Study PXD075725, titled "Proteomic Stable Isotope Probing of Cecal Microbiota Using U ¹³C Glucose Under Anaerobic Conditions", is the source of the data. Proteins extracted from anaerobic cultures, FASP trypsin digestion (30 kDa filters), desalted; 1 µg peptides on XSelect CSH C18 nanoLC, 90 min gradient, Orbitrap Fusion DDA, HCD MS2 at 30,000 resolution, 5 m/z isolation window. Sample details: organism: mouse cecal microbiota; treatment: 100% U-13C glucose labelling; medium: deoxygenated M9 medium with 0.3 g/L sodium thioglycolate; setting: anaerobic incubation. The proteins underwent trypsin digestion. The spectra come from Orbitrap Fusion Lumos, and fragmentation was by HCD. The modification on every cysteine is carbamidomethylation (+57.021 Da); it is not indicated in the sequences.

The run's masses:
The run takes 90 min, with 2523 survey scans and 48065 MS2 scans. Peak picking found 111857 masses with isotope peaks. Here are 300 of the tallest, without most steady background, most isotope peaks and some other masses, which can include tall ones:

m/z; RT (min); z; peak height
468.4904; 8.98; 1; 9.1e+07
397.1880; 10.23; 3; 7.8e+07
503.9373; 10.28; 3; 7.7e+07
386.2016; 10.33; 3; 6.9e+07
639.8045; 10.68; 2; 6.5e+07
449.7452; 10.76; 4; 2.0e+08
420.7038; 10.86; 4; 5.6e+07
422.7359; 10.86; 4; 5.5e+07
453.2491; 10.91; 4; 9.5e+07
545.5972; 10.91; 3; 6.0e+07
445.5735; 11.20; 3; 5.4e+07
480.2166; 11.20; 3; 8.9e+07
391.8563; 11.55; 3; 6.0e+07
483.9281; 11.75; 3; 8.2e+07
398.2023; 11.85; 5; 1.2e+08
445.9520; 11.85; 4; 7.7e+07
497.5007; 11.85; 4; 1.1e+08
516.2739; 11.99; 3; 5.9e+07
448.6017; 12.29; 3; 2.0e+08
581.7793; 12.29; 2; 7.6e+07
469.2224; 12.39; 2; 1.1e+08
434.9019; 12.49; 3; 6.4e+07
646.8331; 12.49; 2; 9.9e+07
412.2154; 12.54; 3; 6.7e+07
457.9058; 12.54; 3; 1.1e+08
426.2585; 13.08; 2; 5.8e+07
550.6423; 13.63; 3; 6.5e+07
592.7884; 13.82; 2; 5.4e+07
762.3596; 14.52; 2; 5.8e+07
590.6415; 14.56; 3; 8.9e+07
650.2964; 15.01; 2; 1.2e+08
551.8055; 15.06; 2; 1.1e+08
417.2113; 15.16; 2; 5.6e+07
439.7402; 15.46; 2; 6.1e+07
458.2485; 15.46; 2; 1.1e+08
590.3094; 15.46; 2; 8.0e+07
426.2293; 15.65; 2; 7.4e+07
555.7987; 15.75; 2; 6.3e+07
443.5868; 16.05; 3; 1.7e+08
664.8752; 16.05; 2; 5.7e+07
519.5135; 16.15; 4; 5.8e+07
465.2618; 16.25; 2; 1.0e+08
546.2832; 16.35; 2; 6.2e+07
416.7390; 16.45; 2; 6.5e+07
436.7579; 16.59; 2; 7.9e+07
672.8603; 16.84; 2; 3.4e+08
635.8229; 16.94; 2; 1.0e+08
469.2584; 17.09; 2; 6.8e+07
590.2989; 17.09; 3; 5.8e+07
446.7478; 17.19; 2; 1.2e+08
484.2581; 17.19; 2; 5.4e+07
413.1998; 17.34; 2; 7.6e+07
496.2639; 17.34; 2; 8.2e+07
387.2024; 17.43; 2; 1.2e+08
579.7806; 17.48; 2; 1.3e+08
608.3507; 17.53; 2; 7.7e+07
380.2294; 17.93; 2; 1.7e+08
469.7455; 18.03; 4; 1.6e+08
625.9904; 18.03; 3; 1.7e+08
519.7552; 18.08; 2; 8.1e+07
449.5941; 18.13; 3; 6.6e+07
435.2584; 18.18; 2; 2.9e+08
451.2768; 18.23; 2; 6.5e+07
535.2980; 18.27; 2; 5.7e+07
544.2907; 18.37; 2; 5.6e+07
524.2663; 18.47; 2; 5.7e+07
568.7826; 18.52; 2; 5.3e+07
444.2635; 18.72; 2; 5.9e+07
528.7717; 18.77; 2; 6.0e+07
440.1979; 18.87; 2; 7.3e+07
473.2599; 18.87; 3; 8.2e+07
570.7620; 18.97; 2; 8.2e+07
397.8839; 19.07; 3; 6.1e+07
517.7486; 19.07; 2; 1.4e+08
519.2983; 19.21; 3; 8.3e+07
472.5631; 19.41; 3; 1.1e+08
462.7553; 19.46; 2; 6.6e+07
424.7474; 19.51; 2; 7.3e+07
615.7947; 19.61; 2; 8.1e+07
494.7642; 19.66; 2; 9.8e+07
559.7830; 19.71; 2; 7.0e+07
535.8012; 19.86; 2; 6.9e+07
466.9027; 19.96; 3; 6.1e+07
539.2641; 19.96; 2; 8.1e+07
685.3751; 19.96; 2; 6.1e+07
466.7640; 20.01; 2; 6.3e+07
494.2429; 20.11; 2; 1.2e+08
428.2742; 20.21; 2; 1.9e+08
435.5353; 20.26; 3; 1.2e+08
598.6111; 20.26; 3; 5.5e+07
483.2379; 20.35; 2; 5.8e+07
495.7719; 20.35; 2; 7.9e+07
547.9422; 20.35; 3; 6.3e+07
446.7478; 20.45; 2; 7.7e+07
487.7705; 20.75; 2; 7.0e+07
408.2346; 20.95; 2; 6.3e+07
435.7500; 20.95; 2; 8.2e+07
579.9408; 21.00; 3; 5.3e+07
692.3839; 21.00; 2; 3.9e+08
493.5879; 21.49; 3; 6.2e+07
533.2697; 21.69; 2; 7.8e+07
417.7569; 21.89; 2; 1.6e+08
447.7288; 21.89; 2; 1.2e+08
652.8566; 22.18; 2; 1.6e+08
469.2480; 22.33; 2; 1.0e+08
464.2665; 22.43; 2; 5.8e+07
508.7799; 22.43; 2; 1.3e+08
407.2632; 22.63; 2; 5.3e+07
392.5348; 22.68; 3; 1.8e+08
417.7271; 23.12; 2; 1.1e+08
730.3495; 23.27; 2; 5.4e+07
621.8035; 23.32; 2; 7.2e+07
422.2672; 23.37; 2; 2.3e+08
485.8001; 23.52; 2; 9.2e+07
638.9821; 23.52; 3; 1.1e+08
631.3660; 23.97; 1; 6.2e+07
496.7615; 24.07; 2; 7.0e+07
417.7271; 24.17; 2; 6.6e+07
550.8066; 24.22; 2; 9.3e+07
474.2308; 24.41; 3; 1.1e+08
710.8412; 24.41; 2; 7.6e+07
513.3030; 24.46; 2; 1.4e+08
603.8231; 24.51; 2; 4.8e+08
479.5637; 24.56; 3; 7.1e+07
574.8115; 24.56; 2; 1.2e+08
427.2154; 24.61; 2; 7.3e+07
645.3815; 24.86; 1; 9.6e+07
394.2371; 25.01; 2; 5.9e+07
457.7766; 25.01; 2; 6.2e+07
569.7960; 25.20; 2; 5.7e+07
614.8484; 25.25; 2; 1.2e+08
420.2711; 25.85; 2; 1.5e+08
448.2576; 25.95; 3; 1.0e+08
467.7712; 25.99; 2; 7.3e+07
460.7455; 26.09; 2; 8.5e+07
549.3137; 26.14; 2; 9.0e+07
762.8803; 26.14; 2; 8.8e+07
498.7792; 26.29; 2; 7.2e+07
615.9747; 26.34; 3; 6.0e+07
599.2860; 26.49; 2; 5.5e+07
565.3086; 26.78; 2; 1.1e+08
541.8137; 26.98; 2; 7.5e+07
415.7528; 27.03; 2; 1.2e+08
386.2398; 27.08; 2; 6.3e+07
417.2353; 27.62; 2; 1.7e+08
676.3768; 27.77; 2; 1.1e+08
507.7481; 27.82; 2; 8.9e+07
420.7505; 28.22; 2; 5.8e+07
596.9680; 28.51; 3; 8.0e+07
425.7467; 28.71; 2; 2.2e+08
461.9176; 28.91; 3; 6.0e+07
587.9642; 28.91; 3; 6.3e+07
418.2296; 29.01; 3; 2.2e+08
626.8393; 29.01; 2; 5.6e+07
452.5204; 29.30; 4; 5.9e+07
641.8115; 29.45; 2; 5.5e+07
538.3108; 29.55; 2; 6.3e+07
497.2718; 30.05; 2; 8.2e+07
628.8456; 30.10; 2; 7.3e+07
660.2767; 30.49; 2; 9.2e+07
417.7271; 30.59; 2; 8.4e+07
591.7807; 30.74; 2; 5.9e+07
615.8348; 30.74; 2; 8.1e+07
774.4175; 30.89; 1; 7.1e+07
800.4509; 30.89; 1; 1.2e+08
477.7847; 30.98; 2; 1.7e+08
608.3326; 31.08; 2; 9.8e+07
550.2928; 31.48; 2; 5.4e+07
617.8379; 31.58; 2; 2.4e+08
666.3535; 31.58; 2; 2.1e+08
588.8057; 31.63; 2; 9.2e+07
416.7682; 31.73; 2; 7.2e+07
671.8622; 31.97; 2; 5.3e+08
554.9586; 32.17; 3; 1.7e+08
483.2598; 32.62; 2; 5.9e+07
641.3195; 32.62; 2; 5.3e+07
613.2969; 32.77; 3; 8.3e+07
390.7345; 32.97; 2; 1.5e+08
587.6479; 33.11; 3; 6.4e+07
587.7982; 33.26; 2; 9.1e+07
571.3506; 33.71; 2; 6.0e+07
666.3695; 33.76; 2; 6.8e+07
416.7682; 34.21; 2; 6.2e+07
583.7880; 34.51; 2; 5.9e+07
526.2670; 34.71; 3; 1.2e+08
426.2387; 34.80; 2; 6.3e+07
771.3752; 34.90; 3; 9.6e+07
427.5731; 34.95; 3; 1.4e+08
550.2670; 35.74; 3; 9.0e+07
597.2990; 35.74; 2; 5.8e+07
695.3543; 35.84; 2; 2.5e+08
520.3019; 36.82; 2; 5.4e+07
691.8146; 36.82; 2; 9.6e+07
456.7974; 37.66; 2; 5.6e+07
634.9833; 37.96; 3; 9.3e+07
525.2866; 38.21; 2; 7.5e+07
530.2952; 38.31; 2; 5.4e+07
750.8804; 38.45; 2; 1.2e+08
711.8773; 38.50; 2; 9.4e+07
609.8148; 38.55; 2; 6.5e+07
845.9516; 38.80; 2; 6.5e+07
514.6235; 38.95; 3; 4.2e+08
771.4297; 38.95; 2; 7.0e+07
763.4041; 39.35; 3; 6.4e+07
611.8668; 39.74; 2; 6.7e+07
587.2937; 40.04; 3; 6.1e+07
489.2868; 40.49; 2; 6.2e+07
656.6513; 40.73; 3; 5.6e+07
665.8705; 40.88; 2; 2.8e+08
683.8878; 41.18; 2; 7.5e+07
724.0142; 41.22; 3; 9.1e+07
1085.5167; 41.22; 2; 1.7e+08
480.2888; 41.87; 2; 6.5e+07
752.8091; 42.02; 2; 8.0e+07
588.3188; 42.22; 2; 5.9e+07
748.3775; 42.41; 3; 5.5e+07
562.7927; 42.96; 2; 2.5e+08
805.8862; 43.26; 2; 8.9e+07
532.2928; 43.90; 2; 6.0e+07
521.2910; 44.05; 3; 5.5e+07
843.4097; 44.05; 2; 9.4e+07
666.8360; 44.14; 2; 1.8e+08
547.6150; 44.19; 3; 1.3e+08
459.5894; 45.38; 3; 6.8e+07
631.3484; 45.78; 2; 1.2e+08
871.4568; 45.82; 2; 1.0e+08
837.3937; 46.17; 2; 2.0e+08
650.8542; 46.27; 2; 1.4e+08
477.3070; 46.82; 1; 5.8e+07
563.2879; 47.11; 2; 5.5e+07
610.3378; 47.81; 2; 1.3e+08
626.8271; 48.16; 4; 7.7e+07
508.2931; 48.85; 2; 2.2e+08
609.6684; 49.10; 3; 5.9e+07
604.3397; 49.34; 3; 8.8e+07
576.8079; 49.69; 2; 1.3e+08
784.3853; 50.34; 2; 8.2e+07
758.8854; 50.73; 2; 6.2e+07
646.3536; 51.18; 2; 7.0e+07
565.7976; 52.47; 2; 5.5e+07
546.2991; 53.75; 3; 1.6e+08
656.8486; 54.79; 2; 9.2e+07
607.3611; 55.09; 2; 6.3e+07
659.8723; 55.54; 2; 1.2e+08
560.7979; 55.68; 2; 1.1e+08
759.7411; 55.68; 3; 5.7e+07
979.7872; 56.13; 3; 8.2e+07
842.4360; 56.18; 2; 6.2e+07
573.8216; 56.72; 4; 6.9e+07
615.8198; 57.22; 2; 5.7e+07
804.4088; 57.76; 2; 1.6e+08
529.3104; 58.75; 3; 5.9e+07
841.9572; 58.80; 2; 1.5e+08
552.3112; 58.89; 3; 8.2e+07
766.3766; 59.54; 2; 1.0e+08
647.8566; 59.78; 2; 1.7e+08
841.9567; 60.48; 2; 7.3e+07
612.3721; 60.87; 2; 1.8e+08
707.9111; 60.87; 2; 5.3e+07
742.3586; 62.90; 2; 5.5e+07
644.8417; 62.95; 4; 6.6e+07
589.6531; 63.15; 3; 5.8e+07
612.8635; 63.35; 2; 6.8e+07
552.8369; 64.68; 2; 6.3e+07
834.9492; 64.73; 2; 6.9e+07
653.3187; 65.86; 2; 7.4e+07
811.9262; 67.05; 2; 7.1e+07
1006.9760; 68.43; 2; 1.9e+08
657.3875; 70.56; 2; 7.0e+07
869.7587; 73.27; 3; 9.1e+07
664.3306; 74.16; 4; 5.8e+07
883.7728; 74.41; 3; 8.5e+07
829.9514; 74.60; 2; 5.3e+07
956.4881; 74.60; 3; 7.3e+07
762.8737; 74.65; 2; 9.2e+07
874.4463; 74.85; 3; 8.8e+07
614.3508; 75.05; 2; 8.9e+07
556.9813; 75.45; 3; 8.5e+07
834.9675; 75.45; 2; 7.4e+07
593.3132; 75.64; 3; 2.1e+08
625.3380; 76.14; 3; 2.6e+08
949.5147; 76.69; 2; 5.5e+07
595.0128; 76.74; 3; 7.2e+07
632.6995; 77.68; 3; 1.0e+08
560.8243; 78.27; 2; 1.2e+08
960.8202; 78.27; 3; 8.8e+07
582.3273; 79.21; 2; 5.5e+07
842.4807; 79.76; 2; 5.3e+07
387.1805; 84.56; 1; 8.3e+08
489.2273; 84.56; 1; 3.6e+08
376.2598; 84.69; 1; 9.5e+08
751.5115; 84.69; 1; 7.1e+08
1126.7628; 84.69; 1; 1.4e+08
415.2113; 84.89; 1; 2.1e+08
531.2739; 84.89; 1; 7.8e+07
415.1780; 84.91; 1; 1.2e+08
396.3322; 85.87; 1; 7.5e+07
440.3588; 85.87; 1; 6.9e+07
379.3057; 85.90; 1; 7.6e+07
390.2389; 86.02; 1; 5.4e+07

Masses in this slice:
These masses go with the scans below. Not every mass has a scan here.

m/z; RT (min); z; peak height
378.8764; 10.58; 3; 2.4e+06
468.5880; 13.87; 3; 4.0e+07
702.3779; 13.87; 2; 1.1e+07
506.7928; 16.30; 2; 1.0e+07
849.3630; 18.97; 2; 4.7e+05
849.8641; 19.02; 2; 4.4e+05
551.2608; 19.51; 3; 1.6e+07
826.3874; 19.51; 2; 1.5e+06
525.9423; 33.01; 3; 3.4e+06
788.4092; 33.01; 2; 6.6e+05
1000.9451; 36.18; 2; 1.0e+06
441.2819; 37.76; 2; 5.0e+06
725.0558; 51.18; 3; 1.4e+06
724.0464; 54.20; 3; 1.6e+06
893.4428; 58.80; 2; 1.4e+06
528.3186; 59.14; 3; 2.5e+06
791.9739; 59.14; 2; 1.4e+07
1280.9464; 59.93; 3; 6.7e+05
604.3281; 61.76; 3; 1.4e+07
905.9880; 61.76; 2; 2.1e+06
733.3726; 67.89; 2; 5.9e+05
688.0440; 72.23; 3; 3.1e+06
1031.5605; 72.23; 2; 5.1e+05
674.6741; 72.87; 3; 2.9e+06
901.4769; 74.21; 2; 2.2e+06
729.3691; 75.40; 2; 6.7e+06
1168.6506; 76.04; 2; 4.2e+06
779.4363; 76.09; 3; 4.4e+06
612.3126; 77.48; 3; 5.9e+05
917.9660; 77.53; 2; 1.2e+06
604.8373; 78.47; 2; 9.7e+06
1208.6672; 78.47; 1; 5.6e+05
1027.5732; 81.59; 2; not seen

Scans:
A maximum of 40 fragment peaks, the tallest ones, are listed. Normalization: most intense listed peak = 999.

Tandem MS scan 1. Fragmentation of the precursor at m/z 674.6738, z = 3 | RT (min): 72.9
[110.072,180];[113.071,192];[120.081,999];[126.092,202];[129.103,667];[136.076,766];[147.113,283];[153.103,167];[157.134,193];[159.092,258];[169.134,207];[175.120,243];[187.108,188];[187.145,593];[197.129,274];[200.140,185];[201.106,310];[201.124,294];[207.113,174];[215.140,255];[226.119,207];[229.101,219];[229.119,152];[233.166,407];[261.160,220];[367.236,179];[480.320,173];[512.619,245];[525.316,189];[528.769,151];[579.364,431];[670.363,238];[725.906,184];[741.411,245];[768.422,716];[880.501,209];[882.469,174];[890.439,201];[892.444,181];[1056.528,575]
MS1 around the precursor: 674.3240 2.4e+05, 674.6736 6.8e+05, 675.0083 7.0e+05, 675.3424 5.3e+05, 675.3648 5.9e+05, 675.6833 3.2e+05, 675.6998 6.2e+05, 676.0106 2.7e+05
Fragment matches: 147.113 y1 +K; 525.316 y4 +HQI; 880.501 y7 +NQI; 890.439 y14 2+; 129.103 y1-H2O; 226.119 b2-NH3; 113.071 b2-H2O 2+; 110.072 imm H; 120.081 imm F
Interpretation: NKFDFDDFLNQIHQIK, 90%

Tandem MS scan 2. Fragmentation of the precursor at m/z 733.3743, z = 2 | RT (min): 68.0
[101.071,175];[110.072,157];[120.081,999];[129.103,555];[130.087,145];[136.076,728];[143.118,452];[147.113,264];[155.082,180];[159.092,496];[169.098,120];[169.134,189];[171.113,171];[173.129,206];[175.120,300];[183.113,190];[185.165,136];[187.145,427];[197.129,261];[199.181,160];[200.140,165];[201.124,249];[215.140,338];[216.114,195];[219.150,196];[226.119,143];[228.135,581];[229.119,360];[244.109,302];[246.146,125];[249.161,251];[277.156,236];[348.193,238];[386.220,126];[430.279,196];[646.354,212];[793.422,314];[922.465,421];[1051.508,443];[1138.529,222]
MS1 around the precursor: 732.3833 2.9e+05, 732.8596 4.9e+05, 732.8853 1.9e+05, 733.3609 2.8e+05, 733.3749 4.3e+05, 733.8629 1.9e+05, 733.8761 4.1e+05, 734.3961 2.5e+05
Fragment matches: 147.113 y1 +K; 1138.529 y9; 215.140 b2 +LT; 129.103 y1-H2O; 130.087 y1-NH3; 197.129 b2-H2O; 187.145 a2; 101.071 imm Q; 136.076 imm Y
Interpretation: LTIDELDDYLQK, 90%
Probable second peptide in the scan: GIGWEEFTDAAIR, 2+, precursor 732.86. Ions: 171.113 b2; 175.120 y1; 228.135 b3; 430.279 y4; 646.354 y6; 793.422 y7; 922.465 y8; 1051.508 y9

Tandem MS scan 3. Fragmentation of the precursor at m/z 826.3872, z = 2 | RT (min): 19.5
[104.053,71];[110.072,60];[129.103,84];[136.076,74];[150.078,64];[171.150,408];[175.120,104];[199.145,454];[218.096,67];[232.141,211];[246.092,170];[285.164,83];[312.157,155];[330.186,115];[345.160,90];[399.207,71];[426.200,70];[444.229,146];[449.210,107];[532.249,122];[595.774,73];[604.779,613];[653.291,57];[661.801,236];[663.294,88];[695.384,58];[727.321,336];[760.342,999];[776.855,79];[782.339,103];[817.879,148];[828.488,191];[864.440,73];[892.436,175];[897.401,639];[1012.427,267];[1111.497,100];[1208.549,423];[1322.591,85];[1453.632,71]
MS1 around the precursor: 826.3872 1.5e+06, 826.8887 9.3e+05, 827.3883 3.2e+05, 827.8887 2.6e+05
Fragment matches: 175.120 y1 +R; 232.141 y2 +G; 532.249 y6; 663.294 y7 +M; 760.342 y8 +P; 897.401 y9 +H; 1012.427 y10 +D; 1111.497 y11 +V; 1208.549 y12 +P; 604.779 y12 2+; 1322.591 y13 +N; 661.801 y13 2+; 1453.632 y14 +M; 727.321 y14 2+; 776.855 y15 2+ +V; 199.145 b2 +VV; 330.186 b3 +M; 444.229 b4 +N; 892.436 b8; 595.774 y12-H2O 2+; 653.291 y13-NH3 2+; 171.150 a2; 864.440 a8; 817.879 parent-NH3 2+; 218.096 internal MN-CO; 246.092 internal MN; 312.157 internal PVD; 345.160 internal VMN; 426.200 internal NPVD; 104.053 imm M; 110.072 imm H
Interpretation: VVMNPVDHPMGGGEGR, 99%

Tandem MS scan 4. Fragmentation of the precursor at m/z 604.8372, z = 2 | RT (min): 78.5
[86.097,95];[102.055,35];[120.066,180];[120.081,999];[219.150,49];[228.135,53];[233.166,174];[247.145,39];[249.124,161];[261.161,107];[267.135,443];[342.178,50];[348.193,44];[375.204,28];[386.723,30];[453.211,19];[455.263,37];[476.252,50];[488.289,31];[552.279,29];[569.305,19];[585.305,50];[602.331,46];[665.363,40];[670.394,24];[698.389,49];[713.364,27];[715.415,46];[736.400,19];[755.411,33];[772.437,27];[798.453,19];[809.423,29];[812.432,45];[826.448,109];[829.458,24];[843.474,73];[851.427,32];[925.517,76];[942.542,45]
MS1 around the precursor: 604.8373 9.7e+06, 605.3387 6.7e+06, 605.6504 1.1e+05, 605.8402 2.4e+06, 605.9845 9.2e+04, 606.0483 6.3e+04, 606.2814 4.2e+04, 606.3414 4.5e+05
Fragment matches: 120.066 y1 +T; 267.135 y2 +F; 261.161 b2 +FL; 488.289 b4 +LN; 602.331 b5 +N; 715.415 b6 +I; 772.437 b7 +G; 843.474 b8 +A; 942.542 b9 +V; 102.055 y1-H2O; 249.124 y2-H2O; 348.193 y3-H2O; 476.252 y5-H2O; 585.305 b5-NH3; 698.389 b6-NH3; 755.411 b7-NH3; 826.448 b8-NH3; 925.517 b9-NH3; 233.166 a2; 219.150 internal VF-CO; 228.135 internal LN; 247.145 internal VF; 342.178 internal LNN; 375.204 internal GAVF; 455.263 internal LLNN; 86.097 imm L/I; 120.081 imm F
Interpretation: FLLNNIGAVFT, 99%

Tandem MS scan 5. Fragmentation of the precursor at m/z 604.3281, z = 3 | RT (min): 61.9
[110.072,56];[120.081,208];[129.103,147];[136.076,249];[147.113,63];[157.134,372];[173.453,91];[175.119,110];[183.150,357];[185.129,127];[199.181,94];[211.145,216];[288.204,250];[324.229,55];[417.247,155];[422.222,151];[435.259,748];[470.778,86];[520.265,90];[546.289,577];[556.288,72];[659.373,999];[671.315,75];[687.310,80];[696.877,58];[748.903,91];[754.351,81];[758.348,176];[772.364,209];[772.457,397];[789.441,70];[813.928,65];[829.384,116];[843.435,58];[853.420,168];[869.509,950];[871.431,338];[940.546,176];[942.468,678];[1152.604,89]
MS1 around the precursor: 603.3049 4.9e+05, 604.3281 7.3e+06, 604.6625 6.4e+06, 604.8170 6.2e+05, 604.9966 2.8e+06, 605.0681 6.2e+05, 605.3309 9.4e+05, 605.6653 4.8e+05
Fragment matches: 175.119 y1 +R; 288.204 y2 +I; 417.247 y3 +E; 546.289 y4 +E; 659.373 y5 +L; 772.457 y6 +L; 869.509 y7 +P; 435.259 y7 2+; 940.546 y8 +A; 470.778 y8 2+; 696.877 y12 2+; 813.928 y14 2+ +AY; 185.129 b2 +AI; 556.288 b5 +AYH; 671.315 b6 +D; 772.364 b7 +T; 871.431 b8 +V; 942.468 b9 +A; 520.265 b10 2+ +P; 1152.604 b11 +L; 754.351 b7-H2O; 853.420 b8-H2O; 157.134 a2; 843.435 a8; 183.150 internal PL-CO; 211.145 internal PL; 324.229 internal PLL; 110.072 imm H; 136.076 imm Y
Interpretation: AIAYHDTVAPLLEEIR, 99%

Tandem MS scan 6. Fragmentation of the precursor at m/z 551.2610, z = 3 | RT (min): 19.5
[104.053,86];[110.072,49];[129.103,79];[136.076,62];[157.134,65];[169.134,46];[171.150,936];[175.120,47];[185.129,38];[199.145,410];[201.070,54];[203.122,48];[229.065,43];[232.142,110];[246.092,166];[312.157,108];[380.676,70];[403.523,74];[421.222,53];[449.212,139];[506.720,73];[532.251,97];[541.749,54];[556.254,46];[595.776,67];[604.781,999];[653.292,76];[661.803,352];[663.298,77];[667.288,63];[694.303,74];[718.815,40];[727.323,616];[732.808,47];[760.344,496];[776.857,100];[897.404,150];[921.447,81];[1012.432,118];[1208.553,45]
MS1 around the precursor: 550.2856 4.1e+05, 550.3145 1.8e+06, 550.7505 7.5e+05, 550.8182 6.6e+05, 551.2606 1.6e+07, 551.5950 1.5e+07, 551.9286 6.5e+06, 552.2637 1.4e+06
The same neutral mass as scan 3, in a different charge state and at about the same time. The peaks in common include scan 3's y8, y9, y10, y12, y12 2+, y13 2+, y14 2+ and y15 2+.
Fragment matches: 175.120 y1 +R; 232.142 y2 +G; 532.251 y6; 663.298 y7 +M; 760.344 y8 +P; 380.676 y8 2+; 897.404 y9 +H; 1012.432 y10 +D; 506.720 y10 2+; 556.254 y11 2+ +V; 1208.553 y12 +P; 604.781 y12 2+; 661.803 y13 2+ +N; 727.323 y14 2+ +M; 776.857 y15 2+ +V; 199.145 b2 +VV; 595.776 y12-H2O 2+; 653.292 y13-NH3 2+; 718.815 y14-NH3 2+; 171.150 a2; 246.092 internal MN; 312.157 internal PVD; 104.053 imm M; 110.072 imm H
Interpretation: VVMNPVDHPMGGGEGR, 99%

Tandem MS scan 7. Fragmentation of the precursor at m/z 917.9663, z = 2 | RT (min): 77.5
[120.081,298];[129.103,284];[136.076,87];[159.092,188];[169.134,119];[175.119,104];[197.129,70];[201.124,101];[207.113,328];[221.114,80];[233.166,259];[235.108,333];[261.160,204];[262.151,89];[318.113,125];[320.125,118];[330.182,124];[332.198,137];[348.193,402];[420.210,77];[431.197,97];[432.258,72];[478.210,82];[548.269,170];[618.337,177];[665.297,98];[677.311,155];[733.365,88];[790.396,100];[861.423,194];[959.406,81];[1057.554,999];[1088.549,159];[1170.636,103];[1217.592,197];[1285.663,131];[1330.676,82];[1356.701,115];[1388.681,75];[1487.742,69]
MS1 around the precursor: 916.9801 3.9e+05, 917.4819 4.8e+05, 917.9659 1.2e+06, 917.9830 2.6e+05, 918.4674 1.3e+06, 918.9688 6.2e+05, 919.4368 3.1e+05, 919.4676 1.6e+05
Fragment matches: 420.210 y4; 548.269 y6 +GA; 677.311 y7 +E; 790.396 y8 +I; 1057.554 y11 +PGL; 1170.636 y12 +L; 1285.663 y13 +D; 1356.701 y14 +A; 1487.742 y15 +M; 235.108 b2 +SF; 348.193 b3 +I; 665.297 b6 +MAD; 129.103 y1-H2O; 330.182 b3-H2O; 207.113 a2; 233.166 internal FI-CO; 261.160 internal FI; 318.113 internal MAD; 431.197 internal IMAD; 120.081 imm F
Interpretation: SFIMADLPGLIEGASEGK, 99%

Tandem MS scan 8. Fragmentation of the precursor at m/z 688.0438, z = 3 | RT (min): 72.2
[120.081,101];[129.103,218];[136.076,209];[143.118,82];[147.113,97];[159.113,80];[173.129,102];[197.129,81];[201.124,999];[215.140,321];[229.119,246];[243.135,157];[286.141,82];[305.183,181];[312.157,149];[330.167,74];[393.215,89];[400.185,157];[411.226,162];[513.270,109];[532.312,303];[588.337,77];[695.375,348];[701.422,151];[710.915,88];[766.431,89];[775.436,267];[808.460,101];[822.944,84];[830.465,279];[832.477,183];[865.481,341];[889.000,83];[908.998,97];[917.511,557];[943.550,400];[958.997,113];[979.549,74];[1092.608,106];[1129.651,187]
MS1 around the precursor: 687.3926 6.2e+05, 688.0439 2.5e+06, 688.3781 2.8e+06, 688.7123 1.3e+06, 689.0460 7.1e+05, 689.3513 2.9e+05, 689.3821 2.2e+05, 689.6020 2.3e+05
Fragment matches: 147.113 y1 +K; 305.183 y3 +TG; 532.312 y6 +GAV; 695.375 y7 +Y; 808.460 y8 +L; 865.481 y9 +G; 1092.608 y11 +NL; 710.915 y14 2+ +SLK; 775.436 y15 2+ +E; 889.000 y17 2+ +NI; 917.511 y18 2+ +G; 229.119 b2 +DL; 286.141 b3 +G; 400.185 b4 +N; 513.270 b5 +I; 129.103 y1-H2O; 766.431 y15-H2O 2+; 908.998 y18-NH3 2+; 201.124 a2; 215.140 internal IE-CO; 243.135 internal IE; 312.157 internal IES-H2O; 330.167 internal IES; 136.076 imm Y
Interpretation: DLGNIESLKNLGLYGAVTGK, 99%

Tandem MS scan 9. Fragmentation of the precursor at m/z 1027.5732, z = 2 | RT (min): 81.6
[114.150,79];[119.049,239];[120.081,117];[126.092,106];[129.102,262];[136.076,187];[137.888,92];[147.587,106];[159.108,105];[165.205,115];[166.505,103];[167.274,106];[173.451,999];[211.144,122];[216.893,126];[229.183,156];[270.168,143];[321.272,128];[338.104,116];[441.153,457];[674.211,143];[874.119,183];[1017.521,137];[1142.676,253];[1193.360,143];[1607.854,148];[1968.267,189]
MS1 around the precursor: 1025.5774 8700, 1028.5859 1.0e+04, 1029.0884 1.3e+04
Fragment matches: none made
Interpretation: no reliable match

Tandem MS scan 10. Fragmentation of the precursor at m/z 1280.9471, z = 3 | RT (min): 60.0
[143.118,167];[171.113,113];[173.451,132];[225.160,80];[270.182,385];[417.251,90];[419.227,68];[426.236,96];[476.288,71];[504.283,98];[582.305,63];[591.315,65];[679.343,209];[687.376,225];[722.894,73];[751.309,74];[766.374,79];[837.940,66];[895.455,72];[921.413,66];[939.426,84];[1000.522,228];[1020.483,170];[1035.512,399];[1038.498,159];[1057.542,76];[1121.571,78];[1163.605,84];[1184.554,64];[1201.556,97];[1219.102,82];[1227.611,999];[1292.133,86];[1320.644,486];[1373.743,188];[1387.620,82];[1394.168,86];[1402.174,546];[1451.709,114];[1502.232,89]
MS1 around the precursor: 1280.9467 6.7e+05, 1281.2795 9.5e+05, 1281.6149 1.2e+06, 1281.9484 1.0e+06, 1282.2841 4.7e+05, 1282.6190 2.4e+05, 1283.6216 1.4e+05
Fragment matches: 419.227 y4; 679.343 y6 +PY; 766.374 y7 +S; 1035.512 y10 +PAT; 1163.605 y11 +K; 582.305 y11 2+; 1373.743 y13 +PI; 687.376 y13 2+; 722.894 y14 2+ +A; 837.940 y16 2+ +ET; 895.455 y17 2+ +D; 1000.522 y19 2+ +PI; 1057.542 y20 2+ +N; 1121.571 y21 2+ +Q; 1227.611 y23 2+ +PD; 1292.133 y24 2+ +E; 1320.644 y25 2+ +G; 1402.174 y26 2+ +Y; 1451.709 y27 2+ +V; 1502.232 y28 2+ +T; 171.113 b2 +GI; 270.182 b3 +V; 417.251 b4 +F; 504.283 b5 +S; 591.315 b6 +S; 939.426 b9 +SCT; 1038.498 b10 +V; 1201.556 b11 +Y; 1387.620 b13 +GE; 1219.102 y23-NH3 2+; 921.413 b9-H2O; 1020.483 b10-H2O; 143.118 a2; 476.288 a5
Interpretation: GIVFSSSCTVYGEPDQNPIDETAPIKPATSPYGNTK, 99%

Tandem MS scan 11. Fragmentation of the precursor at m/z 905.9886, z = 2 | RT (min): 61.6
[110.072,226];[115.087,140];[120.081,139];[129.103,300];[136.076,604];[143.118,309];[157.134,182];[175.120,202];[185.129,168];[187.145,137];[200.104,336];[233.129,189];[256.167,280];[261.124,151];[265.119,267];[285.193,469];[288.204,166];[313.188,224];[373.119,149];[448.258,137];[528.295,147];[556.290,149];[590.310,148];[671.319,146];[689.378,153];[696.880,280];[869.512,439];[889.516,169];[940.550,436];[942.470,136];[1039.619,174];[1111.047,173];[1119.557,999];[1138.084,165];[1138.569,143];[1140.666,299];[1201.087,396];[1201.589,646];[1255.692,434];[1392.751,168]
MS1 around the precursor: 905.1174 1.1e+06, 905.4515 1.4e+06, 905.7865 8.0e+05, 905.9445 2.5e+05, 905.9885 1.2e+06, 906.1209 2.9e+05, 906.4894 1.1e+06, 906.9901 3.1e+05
Same neutral mass as scan 5, in a different charge state and at about the same time. Recurring here: that scan's b5, b6, b9, y1, y2, y7, y8 and y12 2+.
Fragment matches: 175.120 y1 +R; 288.204 y2 +I; 869.512 y7; 940.550 y8 +A; 1039.619 y9 +V; 1140.666 y10 +T; 1255.692 y11 +D; 1392.751 y12 +H; 696.880 y12 2+; 185.129 b2 +AI; 256.167 b3 +A; 556.290 b5 +YH; 671.319 b6 +D; 942.470 b9 +TVA; 157.134 a2; 528.295 a5; 110.072 imm H; 136.076 imm Y
Interpretation: AIAYHDTVAPLLEEIR, 99%

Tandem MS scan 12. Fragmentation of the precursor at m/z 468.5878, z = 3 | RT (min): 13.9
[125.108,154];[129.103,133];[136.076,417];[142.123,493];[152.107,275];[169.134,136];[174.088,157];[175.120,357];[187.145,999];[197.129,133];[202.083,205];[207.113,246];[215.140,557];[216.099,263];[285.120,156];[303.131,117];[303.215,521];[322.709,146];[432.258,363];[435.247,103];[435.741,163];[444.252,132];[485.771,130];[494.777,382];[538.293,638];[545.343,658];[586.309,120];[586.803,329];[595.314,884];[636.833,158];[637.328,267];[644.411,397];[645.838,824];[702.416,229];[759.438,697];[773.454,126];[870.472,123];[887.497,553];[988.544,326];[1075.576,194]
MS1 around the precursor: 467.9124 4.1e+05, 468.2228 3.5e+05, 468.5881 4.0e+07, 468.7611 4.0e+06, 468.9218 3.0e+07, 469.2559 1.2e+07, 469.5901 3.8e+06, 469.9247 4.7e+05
Fragment matches: 175.120 y1 +R; 303.215 y2 +K; 432.258 y3 +E; 545.343 y4 +L; 644.411 y5 +V; 322.709 y5 2+; 759.438 y6 +D; 887.497 y7 +Q; 444.252 y7 2+; 988.544 y8 +T; 494.777 y8 2+; 1075.576 y9 +S; 538.293 y9 2+; 595.314 y10 2+ +N; 645.838 y11 2+ +T; 215.140 b2 +LT; 870.472 y7-NH3; 435.247 y7-H2O 2+; 435.741 y7-NH3 2+; 485.771 y8-H2O 2+; 586.309 y10-H2O 2+; 586.803 y10-NH3 2+; 636.833 y11-H2O 2+; 637.328 y11-NH3 2+; 197.129 b2-H2O; 187.145 a2; 174.088 internal NS-CO; 202.083 internal NS; 216.099 internal TN; 285.120 internal TNS-H2O; 303.131 internal TNS
Interpretation: LTNSTQDVLEKR, 99%

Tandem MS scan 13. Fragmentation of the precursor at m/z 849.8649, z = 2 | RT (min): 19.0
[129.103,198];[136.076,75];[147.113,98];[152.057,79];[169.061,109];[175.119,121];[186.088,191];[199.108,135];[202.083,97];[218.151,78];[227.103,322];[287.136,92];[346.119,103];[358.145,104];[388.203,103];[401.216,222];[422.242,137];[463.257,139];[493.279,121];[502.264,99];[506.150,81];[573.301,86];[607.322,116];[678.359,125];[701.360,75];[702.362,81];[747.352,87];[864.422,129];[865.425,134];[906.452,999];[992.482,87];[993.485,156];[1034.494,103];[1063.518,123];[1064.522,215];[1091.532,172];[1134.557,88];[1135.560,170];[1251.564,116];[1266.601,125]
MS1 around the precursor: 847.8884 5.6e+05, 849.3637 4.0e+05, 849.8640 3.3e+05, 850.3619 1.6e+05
Fragment matches: 147.113 y1 +K; 218.151 y2 +A; 422.242 y4 +GF; 493.279 y5 +A; 607.322 y6 +N; 678.359 y7 +A; 906.452 y9 +PM; 1091.532 y11 +GQ; 1251.564 y12 +C; 186.088 b2 +GQ; 287.136 b3 +T; 129.103 y1-H2O; 169.061 b2-NH3; 346.119 internal CGQ; 506.150 internal CCGQ
Interpretation: GQTCCGQPMANAGFAK as its M+1 isotope, 99%

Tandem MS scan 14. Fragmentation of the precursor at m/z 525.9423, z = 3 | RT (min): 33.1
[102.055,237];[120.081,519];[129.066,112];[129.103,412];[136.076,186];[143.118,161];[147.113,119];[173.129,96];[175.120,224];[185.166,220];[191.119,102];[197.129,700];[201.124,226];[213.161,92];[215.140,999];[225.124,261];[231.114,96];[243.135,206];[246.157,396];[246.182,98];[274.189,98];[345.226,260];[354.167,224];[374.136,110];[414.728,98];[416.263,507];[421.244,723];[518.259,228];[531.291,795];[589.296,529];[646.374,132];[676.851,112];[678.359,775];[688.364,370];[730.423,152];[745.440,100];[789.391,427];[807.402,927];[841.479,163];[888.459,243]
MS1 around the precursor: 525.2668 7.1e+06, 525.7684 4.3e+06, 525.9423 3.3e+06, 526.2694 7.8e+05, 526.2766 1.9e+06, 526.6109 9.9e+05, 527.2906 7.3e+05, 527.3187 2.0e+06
Fragment matches: 175.120 y1 +R; 274.189 y2 +V; 518.259 y4 +DE; 589.296 y5 +A; 688.364 y6 +V; 129.066 b2 +AG; 789.391 b9; 888.459 b10 +V; 102.055 imm E; 120.081 imm F
Interpretation: AGEAGKGFAVVADEVR, 90%

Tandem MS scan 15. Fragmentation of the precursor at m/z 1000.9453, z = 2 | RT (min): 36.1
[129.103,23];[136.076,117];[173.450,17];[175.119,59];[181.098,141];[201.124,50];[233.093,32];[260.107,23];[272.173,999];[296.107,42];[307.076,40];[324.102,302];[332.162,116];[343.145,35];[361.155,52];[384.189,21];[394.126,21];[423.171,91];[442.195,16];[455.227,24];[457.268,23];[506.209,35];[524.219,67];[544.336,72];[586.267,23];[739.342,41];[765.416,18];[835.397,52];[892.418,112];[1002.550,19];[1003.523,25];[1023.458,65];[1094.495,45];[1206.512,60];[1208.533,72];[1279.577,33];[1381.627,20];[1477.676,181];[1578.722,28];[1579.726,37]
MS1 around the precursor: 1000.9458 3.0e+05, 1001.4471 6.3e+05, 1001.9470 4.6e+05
Fragment matches: 175.119 y1 +R; 272.173 y2 +P; 835.397 y7; 892.418 y8 +G; 1023.458 y9 +M; 1094.495 y10 +A; 1208.533 y11 +N; 1279.577 y12 +A; 1477.676 y14 +PT; 739.342 y14 2+; 1578.722 y15 +T; 324.102 b2 +YC; 423.171 b3 +V; 524.219 b4 +T; 506.209 b4-H2O; 296.107 a2; 201.124 internal VT; 260.107 internal CV; 343.145 internal CVT-H2O; 361.155 internal CVT; 384.189 internal PTAN; 455.227 internal PTANA; 586.267 internal PTANAM; 136.076 imm Y; 1579.726 y15 M+1
Interpretation: YCVTPTANAMGPSYTDPR, 99%

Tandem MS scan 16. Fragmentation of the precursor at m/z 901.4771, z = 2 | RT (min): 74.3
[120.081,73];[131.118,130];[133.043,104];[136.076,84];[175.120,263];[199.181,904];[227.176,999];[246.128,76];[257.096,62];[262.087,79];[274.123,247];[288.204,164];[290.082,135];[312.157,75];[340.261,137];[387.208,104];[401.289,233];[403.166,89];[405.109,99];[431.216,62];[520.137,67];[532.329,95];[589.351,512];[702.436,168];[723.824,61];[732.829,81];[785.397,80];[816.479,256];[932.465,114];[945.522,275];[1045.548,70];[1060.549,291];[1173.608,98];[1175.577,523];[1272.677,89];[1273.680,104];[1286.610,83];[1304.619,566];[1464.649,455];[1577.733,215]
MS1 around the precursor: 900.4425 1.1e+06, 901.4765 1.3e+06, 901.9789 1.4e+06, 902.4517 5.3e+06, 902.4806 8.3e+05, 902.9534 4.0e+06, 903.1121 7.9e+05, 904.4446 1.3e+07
Fragment matches: 175.120 y1 +R; 288.204 y2 +I; 785.397 y7; 932.465 y8 +F; 1045.548 y9 +L; 1173.608 y10 +Q; 1272.677 y11 +V; 431.216 b4; 120.081 imm F; 136.076 imm Y; 1273.680 y11 M+1
Interpretation: VTTEVVQLFGGYGYIR, 90%

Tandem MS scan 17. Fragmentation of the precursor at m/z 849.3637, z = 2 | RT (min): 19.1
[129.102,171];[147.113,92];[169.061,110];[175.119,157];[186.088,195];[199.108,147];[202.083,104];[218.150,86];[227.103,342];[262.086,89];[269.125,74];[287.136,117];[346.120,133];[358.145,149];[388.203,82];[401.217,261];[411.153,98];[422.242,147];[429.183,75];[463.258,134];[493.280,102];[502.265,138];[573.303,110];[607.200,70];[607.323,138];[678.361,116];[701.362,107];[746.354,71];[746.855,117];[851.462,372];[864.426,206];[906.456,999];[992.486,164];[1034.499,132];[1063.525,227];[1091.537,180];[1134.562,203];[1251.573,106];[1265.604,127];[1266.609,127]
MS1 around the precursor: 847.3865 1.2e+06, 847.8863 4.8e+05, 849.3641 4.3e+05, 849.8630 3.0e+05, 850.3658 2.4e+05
Fragment matches: 147.113 y1 +K; 218.150 y2 +A; 422.242 y4 +GF; 493.280 y5 +A; 607.323 y6 +N; 678.361 y7 +A; 906.456 y9 +PM; 1091.537 y11 +GQ; 1251.573 y12 +C; 186.088 b2 +GQ; 287.136 b3 +T; 607.200 b5 +CC; 129.102 y1-H2O; 169.061 b2-NH3; 269.125 b3-H2O; 262.086 internal TC; 346.120 internal CGQ
Interpretation: GQTCCGQPMANAGFAK, 99%

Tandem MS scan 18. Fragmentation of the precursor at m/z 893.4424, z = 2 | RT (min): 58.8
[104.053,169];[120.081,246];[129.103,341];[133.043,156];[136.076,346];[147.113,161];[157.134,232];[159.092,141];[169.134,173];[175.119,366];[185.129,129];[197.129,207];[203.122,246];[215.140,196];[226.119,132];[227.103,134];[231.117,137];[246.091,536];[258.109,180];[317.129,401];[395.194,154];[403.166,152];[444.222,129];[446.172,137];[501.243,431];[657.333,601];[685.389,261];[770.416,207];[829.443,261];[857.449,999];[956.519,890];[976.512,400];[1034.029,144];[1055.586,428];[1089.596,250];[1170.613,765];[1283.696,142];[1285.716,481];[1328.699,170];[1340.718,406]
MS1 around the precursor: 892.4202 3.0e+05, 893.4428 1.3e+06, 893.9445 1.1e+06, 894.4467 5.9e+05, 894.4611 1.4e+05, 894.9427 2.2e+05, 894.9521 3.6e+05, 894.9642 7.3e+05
Fragment matches: 175.119 y1 +R; 444.222 y4 +GPD; 501.243 y5 +G; 657.333 y7 +GV; 770.416 y8 +L; 857.449 y9 +S; 956.519 y10 +V; 1055.586 y11 +V; 1170.613 y12 +D; 1283.696 y13 +L; 1340.718 y14 +G; 246.091 b2 +MN; 317.129 b3 +A; 446.172 b4 +E; 258.109 internal AEG; 104.053 imm M
Interpretation: MNAEGLDVVSLGVGGPDR, 99%

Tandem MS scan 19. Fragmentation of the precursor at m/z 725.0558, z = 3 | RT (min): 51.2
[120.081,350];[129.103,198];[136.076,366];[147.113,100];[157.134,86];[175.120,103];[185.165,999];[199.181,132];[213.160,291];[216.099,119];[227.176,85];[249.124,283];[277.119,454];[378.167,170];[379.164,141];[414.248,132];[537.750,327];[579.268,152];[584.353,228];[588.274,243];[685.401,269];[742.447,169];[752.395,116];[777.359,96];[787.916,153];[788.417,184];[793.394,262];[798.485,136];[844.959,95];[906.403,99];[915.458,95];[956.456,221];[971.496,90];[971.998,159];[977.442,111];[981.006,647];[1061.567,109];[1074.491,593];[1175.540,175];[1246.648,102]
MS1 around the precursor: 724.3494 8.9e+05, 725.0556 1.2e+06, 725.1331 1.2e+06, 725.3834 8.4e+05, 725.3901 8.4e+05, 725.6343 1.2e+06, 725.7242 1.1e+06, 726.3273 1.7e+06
Fragment matches: 147.113 y1 +K; 742.447 y6; 1061.567 y9 +SMT; 1246.648 y11 +GQ; 752.395 y14 2+ +GSL; 787.916 y15 2+ +A; 981.006 y19 2+; 213.160 b2 +VI; 129.103 y1-H2O; 971.998 y19-H2O 2+; 185.165 a2; 216.099 internal AGS; 788.417 y15 2+ M+1
Interpretation: VIGSEIAGSLGQSMTPEQLKK, 90%
Probable second peptide in the scan: VLQGERPMAADNKELGNFQLTGIAPAR, 4+, precursor 724.88. Ions: 175.120 y1; 414.248 y4; 584.353 y6; 685.401 y7; 798.485 y8

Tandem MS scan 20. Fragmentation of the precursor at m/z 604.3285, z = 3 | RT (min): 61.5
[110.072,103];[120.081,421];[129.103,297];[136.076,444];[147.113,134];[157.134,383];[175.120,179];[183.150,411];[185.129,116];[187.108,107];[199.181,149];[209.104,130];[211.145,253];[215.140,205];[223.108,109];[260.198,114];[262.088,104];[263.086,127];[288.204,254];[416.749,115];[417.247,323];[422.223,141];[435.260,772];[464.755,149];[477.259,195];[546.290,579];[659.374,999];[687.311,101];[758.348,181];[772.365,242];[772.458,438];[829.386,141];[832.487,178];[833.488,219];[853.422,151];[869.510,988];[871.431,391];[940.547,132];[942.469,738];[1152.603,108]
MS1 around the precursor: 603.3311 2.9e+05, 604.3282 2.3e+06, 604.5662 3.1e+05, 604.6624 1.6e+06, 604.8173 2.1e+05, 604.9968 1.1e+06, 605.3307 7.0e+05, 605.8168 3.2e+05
Same neutral mass as scan 11, at another charge and at about the same time. Shared peaks include that scan's b2, b9, y1, y2, y7 and y8.
Fragment matches: 175.120 y1 +R; 288.204 y2 +I; 417.247 y3 +E; 546.290 y4 +E; 659.374 y5 +L; 772.458 y6 +L; 869.510 y7 +P; 435.260 y7 2+; 940.547 y8 +A; 185.129 b2 +AI; 772.365 b7; 871.431 b8 +V; 942.469 b9 +A; 1152.603 b11 +PL; 853.422 b8-H2O; 157.134 a2; 183.150 internal PL-CO; 211.145 internal PL; 110.072 imm H; 136.076 imm Y
Interpretation: AIAYHDTVAPLLEEIR, 99%

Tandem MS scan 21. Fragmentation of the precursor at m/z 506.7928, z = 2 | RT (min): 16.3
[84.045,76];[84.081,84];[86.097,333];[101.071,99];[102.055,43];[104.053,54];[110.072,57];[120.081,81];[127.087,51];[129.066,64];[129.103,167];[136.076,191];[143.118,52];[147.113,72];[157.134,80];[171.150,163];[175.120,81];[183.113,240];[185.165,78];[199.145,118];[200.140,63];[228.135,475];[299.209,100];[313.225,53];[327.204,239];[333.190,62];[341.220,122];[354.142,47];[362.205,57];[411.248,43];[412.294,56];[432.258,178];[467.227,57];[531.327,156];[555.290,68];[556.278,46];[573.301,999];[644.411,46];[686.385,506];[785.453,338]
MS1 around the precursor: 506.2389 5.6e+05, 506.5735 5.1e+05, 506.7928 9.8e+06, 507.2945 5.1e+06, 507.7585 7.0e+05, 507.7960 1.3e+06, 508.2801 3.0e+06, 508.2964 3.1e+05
Fragment matches: 147.113 y1 +K; 362.205 y4 +GTG; 573.301 y6 +PN; 129.103 y1-H2O; 555.290 y6-H2O; 556.278 y6-NH3; 143.118 a2; 327.204 internal GIVG; 84.081 imm K-NH3; 86.097 imm L/I
Interpretation: LGIVGPNGTGK, 45%

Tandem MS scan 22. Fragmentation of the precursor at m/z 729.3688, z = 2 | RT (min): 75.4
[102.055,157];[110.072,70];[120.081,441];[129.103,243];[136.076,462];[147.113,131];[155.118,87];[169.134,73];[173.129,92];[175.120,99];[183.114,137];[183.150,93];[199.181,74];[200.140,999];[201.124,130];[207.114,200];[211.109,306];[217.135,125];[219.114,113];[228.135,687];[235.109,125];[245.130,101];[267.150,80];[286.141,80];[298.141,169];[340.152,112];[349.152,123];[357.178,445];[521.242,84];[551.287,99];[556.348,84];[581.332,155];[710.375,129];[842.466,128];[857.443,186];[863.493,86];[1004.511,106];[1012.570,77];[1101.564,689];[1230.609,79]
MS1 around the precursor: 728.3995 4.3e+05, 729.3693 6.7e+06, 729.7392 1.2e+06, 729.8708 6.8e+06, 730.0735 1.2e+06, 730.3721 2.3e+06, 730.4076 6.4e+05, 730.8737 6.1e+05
Fragment matches: 147.113 y1 +K; 581.332 y5; 710.375 y6 +E; 857.443 y7 +F; 1004.511 y8 +F; 1101.564 y9 +P; 551.287 y9 2+; 1230.609 y10 +E; 228.135 b2 +NL; 357.178 b3 +E; 129.103 y1-H2O; 211.109 b2-NH3; 340.152 b3-NH3; 200.140 a2; 173.129 internal SI-CO; 183.114 internal SI-H2O; 201.124 internal SI; 207.114 internal SF-CO; 217.135 internal PF-CO; 235.109 internal SF; 245.130 internal PF; 521.242 internal EPFF; 102.055 imm E; 120.081 imm F
Interpretation: NLEPFFESFSIK, 99%

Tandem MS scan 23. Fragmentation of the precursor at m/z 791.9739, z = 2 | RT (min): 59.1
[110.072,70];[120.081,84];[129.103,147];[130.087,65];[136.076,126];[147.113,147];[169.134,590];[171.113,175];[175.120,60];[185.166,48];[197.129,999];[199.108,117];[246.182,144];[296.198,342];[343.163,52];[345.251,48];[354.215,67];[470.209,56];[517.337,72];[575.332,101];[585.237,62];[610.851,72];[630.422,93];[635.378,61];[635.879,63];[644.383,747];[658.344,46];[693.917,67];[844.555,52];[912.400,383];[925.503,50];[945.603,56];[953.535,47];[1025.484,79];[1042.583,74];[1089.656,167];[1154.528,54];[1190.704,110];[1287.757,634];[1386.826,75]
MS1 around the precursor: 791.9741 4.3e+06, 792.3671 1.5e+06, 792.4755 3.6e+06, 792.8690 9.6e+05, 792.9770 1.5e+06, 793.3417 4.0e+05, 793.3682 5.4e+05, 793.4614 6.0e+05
Fragment matches: 147.113 y1 +K; 246.182 y2 +V; 345.251 y3 +V; 517.337 y5 +TA; 630.422 y6 +L; 844.555 y8 +TI; 945.603 y9 +T; 1089.656 y11 +GS; 1190.704 y12 +T; 1287.757 y13 +P; 644.383 y13 2+; 1386.826 y14 +V; 693.917 y14 2+; 197.129 b2 +VP; 296.198 b3 +V; 953.535 b10; 129.103 y1-H2O; 130.087 y1-NH3; 635.378 y13-H2O 2+; 169.134 a2; 171.113 internal AV; 199.108 internal PT; 343.163 internal PTGS; 635.879 y13-H2O 2+ M+1
Interpretation: VPVPTGSTTILTAVVK, 99%

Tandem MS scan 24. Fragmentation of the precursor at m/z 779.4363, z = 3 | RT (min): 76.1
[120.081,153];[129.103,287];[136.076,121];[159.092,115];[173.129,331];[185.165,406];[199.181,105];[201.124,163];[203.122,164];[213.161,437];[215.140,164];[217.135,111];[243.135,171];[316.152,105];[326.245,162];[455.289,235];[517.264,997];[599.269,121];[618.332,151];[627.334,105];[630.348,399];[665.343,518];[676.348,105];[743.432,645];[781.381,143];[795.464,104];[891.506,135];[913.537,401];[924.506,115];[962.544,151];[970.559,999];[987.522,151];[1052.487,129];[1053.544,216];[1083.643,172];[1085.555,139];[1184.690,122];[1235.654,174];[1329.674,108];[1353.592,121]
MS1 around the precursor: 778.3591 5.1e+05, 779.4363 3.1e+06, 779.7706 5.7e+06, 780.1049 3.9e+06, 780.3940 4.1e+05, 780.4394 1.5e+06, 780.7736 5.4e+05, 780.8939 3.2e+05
Fragment matches: 517.264 y5; 630.348 y6 +I; 743.432 y7 +I; 913.537 y9 +GI; 970.559 y10 +G; 1083.643 y11 +L; 1184.690 y12 +T; 213.161 b2 +VL; 326.245 b3 +I; 455.289 b4 +E; 795.464 b8; 924.506 b9 +E; 1053.544 b10 +E; 129.103 y1-H2O; 201.124 y2-NH3; 1235.654 b12-H2O; 185.165 a2; 215.140 internal TL; 243.135 internal IE; 599.269 internal PTAAEE
Interpretation: VLIEPTAAEEVTLGGIIIPDSAK, 99%

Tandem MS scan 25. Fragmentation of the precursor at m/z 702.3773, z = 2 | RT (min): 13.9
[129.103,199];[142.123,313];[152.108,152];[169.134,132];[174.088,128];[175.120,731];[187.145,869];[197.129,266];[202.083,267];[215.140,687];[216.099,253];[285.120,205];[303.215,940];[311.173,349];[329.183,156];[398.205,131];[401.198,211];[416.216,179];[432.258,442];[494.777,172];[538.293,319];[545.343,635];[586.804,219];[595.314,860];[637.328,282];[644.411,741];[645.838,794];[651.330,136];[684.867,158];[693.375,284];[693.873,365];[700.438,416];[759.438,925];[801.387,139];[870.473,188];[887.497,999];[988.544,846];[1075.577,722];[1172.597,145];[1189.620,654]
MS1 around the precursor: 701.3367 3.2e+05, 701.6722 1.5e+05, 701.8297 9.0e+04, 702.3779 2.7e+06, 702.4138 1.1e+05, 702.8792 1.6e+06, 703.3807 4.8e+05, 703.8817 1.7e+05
Same neutral mass as scan 12, at another charge and at about the same time. The peaks in common include that scan's y6, y7, y8, y8 2+, y9, y9 2+, y10 2+ and y11 2+.
Fragment matches: 175.120 y1 +R; 303.215 y2 +K; 432.258 y3 +E; 545.343 y4 +L; 644.411 y5 +V; 759.438 y6 +D; 887.497 y7 +Q; 988.544 y8 +T; 494.777 y8 2+; 1075.577 y9 +S; 538.293 y9 2+; 1189.620 y10 +N; 595.314 y10 2+; 645.838 y11 2+ +T; 215.140 b2 +LT; 329.183 b3 +N; 416.216 b4 +S; 870.473 y7-NH3; 1172.597 y10-NH3; 586.804 y10-NH3 2+; 637.328 y11-NH3 2+; 197.129 b2-H2O; 311.173 b3-H2O; 398.205 b4-H2O; 187.145 a2; 693.375 parent-H2O 2+; 693.873 parent-NH3 2+; 174.088 internal NS-CO; 202.083 internal NS; 216.099 internal TN
Interpretation: LTNSTQDVLEKR, 99%

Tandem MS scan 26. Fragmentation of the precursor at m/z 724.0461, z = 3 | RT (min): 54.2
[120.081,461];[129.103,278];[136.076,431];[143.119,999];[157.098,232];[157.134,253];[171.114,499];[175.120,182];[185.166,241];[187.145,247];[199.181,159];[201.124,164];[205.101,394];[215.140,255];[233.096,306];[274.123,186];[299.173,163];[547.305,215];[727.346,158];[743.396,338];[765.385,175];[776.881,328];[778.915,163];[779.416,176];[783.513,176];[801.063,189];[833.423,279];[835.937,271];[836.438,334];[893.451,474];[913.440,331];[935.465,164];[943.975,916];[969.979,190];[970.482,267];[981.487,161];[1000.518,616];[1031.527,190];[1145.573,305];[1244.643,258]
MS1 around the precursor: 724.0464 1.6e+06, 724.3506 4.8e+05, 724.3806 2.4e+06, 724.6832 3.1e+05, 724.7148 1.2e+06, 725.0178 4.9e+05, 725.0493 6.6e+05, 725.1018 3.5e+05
Fragment matches: 1031.527 y8; 1145.573 y9 +N; 1244.643 y10 +V; 743.396 y13 2+ +GAI; 778.915 y14 2+ +A; 835.937 y15 2+ +N; 893.451 y16 2+ +D; 943.975 y17 2+ +T; 1000.518 y18 2+ +I; 171.114 b2 +AV; 129.103 y1-H2O; 935.465 y17-NH3 2+; 143.119 a2; 187.145 internal IT-CO; 215.140 internal IT; 779.416 y14 2+ M+1; 836.438 y15 2+ M+1
Interpretation: AVITDNAGAIVNEENWGLRK, 90%

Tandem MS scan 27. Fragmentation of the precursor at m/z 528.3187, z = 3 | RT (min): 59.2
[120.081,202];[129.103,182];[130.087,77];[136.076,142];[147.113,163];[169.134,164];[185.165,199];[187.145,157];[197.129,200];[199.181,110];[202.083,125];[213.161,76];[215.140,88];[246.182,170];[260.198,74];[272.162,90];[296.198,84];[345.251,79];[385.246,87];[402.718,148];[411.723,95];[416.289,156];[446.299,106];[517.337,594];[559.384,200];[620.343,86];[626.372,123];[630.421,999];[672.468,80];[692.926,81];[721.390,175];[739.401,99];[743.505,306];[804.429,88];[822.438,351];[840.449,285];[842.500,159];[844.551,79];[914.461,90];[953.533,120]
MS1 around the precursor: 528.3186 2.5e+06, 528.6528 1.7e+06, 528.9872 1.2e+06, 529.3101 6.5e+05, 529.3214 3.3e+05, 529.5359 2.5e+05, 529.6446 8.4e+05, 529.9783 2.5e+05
The same neutral mass as scan 23, at another charge and at about the same time. Recurring here: scan 23's b3, b10, y1, y2, y3, y5, y6 and y8.
Fragment matches: 147.113 y1 +K; 246.182 y2 +V; 345.251 y3 +V; 416.289 y4 +A; 517.337 y5 +T; 630.421 y6 +L; 743.505 y7 +I; 844.551 y8 +T; 197.129 b2 +VP; 296.198 b3 +V; 739.401 b8; 840.449 b9 +T; 953.533 b10 +I; 129.103 y1-H2O; 130.087 y1-NH3; 620.343 b7-H2O; 721.390 b8-H2O; 822.438 b9-H2O; 169.134 a2; 187.145 internal TI-CO; 215.140 internal TI; 272.162 internal TAV; 385.246 internal LTAV
Interpretation: VPVPTGSTTILTAVVK, 98%
Probable second peptide in the scan: SNIQDKDLILSVLK, 3+, precursor 529.31. Ions: 202.083 b2; 260.198 y2; 446.299 y4; 559.384 y5; 672.468 y6; 914.461 b8

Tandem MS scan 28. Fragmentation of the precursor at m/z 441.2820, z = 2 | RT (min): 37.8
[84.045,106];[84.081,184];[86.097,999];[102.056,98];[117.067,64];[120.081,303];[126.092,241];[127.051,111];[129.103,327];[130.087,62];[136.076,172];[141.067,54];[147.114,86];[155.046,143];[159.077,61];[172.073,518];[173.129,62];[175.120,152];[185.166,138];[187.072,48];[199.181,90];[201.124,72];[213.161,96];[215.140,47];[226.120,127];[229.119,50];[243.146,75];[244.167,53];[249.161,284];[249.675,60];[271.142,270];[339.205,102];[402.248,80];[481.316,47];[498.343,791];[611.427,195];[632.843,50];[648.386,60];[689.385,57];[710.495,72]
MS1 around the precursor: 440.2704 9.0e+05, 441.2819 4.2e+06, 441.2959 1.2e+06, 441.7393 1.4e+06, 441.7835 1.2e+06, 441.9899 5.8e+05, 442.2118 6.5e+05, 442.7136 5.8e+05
Fragment matches: 175.120 y1 +R; 498.343 y4 +PLI; 249.675 y4 2+; 611.427 y5 +I; 710.495 y6 +V; 172.073 b2 +GN; 271.142 b3 +V; 481.316 y4-NH3; 155.046 b2-NH3; 243.146 a3; 185.166 internal VI-CO; 213.161 internal VI; 86.097 imm L/I
Interpretation: GNVIPLIR, 99%

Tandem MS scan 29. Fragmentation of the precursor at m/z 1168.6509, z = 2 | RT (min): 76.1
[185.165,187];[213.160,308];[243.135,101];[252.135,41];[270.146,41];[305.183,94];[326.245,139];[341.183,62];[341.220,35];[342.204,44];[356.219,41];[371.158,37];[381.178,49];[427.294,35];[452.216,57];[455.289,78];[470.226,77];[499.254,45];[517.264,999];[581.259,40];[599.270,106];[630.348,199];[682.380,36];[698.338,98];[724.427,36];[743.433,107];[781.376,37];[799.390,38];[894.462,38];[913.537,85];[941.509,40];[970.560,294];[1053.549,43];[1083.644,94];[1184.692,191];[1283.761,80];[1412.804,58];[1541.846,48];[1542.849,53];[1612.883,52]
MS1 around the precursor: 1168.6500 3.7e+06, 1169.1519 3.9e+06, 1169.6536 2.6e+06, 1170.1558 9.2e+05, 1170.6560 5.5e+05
The same neutral mass as scan 24, at another charge and at about the same time. Recurring here: scan 24's b10, y5, y6, y7, y9, y10, y11 and y12.
Fragment matches: 305.183 y3 +SAK; 517.264 y5 +PD; 630.348 y6 +I; 743.433 y7 +I; 913.537 y9 +GI; 970.560 y10 +G; 1083.644 y11 +L; 1184.692 y12 +T; 1283.761 y13 +V; 1412.804 y14 +E; 1541.846 y15 +E; 1612.883 y16 +A; 941.509 y19 2+ +PTA; 213.160 b2 +VL; 326.245 b3 +I; 455.289 b4 +E; 724.427 b7 +PTA; 1053.549 b10 +AEE; 499.254 y5-H2O; 185.165 a2; 427.294 a4; 243.135 internal IE; 252.135 internal PTA-H2O; 270.146 internal PTA; 341.183 internal PTAA; 341.220 internal LGGI; 356.219 internal LIE; 371.158 internal PDSA; 470.226 internal PTAAE; 599.270 internal PTAAEE; 1542.849 y15 M+1
Interpretation: VLIEPTAAEEVTLGGIIIPDSAK, 99%

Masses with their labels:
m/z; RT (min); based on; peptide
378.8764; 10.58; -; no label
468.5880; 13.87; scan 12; LTNSTQDVLEKR
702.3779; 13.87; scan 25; LTNSTQDVLEKR
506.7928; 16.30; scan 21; LGIVGPNGTGK (only a guess)
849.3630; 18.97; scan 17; GQTCCGQPMANAGFAK
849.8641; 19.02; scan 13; GQTCCGQPMANAGFAK as its M+1 isotope
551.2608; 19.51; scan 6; VVMNPVDHPMGGGEGR
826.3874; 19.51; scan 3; VVMNPVDHPMGGGEGR
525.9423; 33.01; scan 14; AGEAGKGFAVVADEVR
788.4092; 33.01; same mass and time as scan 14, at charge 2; AGEAGKGFAVVADEVR
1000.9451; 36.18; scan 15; YCVTPTANAMGPSYTDPR
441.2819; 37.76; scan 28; GNVIPLIR
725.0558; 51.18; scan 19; VIGSEIAGSLGQSMTPEQLKK
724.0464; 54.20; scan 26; AVITDNAGAIVNEENWGLRK
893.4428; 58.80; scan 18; MNAEGLDVVSLGVGGPDR
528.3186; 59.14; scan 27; VPVPTGSTTILTAVVK
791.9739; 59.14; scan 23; VPVPTGSTTILTAVVK
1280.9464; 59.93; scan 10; GIVFSSSCTVYGEPDQNPIDETAPIKPATSPYGNTK
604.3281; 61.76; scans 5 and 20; AIAYHDTVAPLLEEIR
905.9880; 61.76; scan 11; AIAYHDTVAPLLEEIR
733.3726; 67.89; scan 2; LTIDELDDYLQK
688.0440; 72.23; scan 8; DLGNIESLKNLGLYGAVTGK
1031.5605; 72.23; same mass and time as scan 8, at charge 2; DLGNIESLKNLGLYGAVTGK
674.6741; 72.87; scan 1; NKFDFDDFLNQIHQIK
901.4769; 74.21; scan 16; VTTEVVQLFGGYGYIR
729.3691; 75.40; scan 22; NLEPFFESFSIK
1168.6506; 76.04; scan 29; VLIEPTAAEEVTLGGIIIPDSAK
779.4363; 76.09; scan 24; VLIEPTAAEEVTLGGIIIPDSAK
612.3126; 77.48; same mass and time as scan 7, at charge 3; SFIMADLPGLIEGASEGK
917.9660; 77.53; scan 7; SFIMADLPGLIEGASEGK
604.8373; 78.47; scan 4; FLLNNIGAVFT
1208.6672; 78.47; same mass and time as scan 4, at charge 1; FLLNNIGAVFT
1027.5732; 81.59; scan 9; no label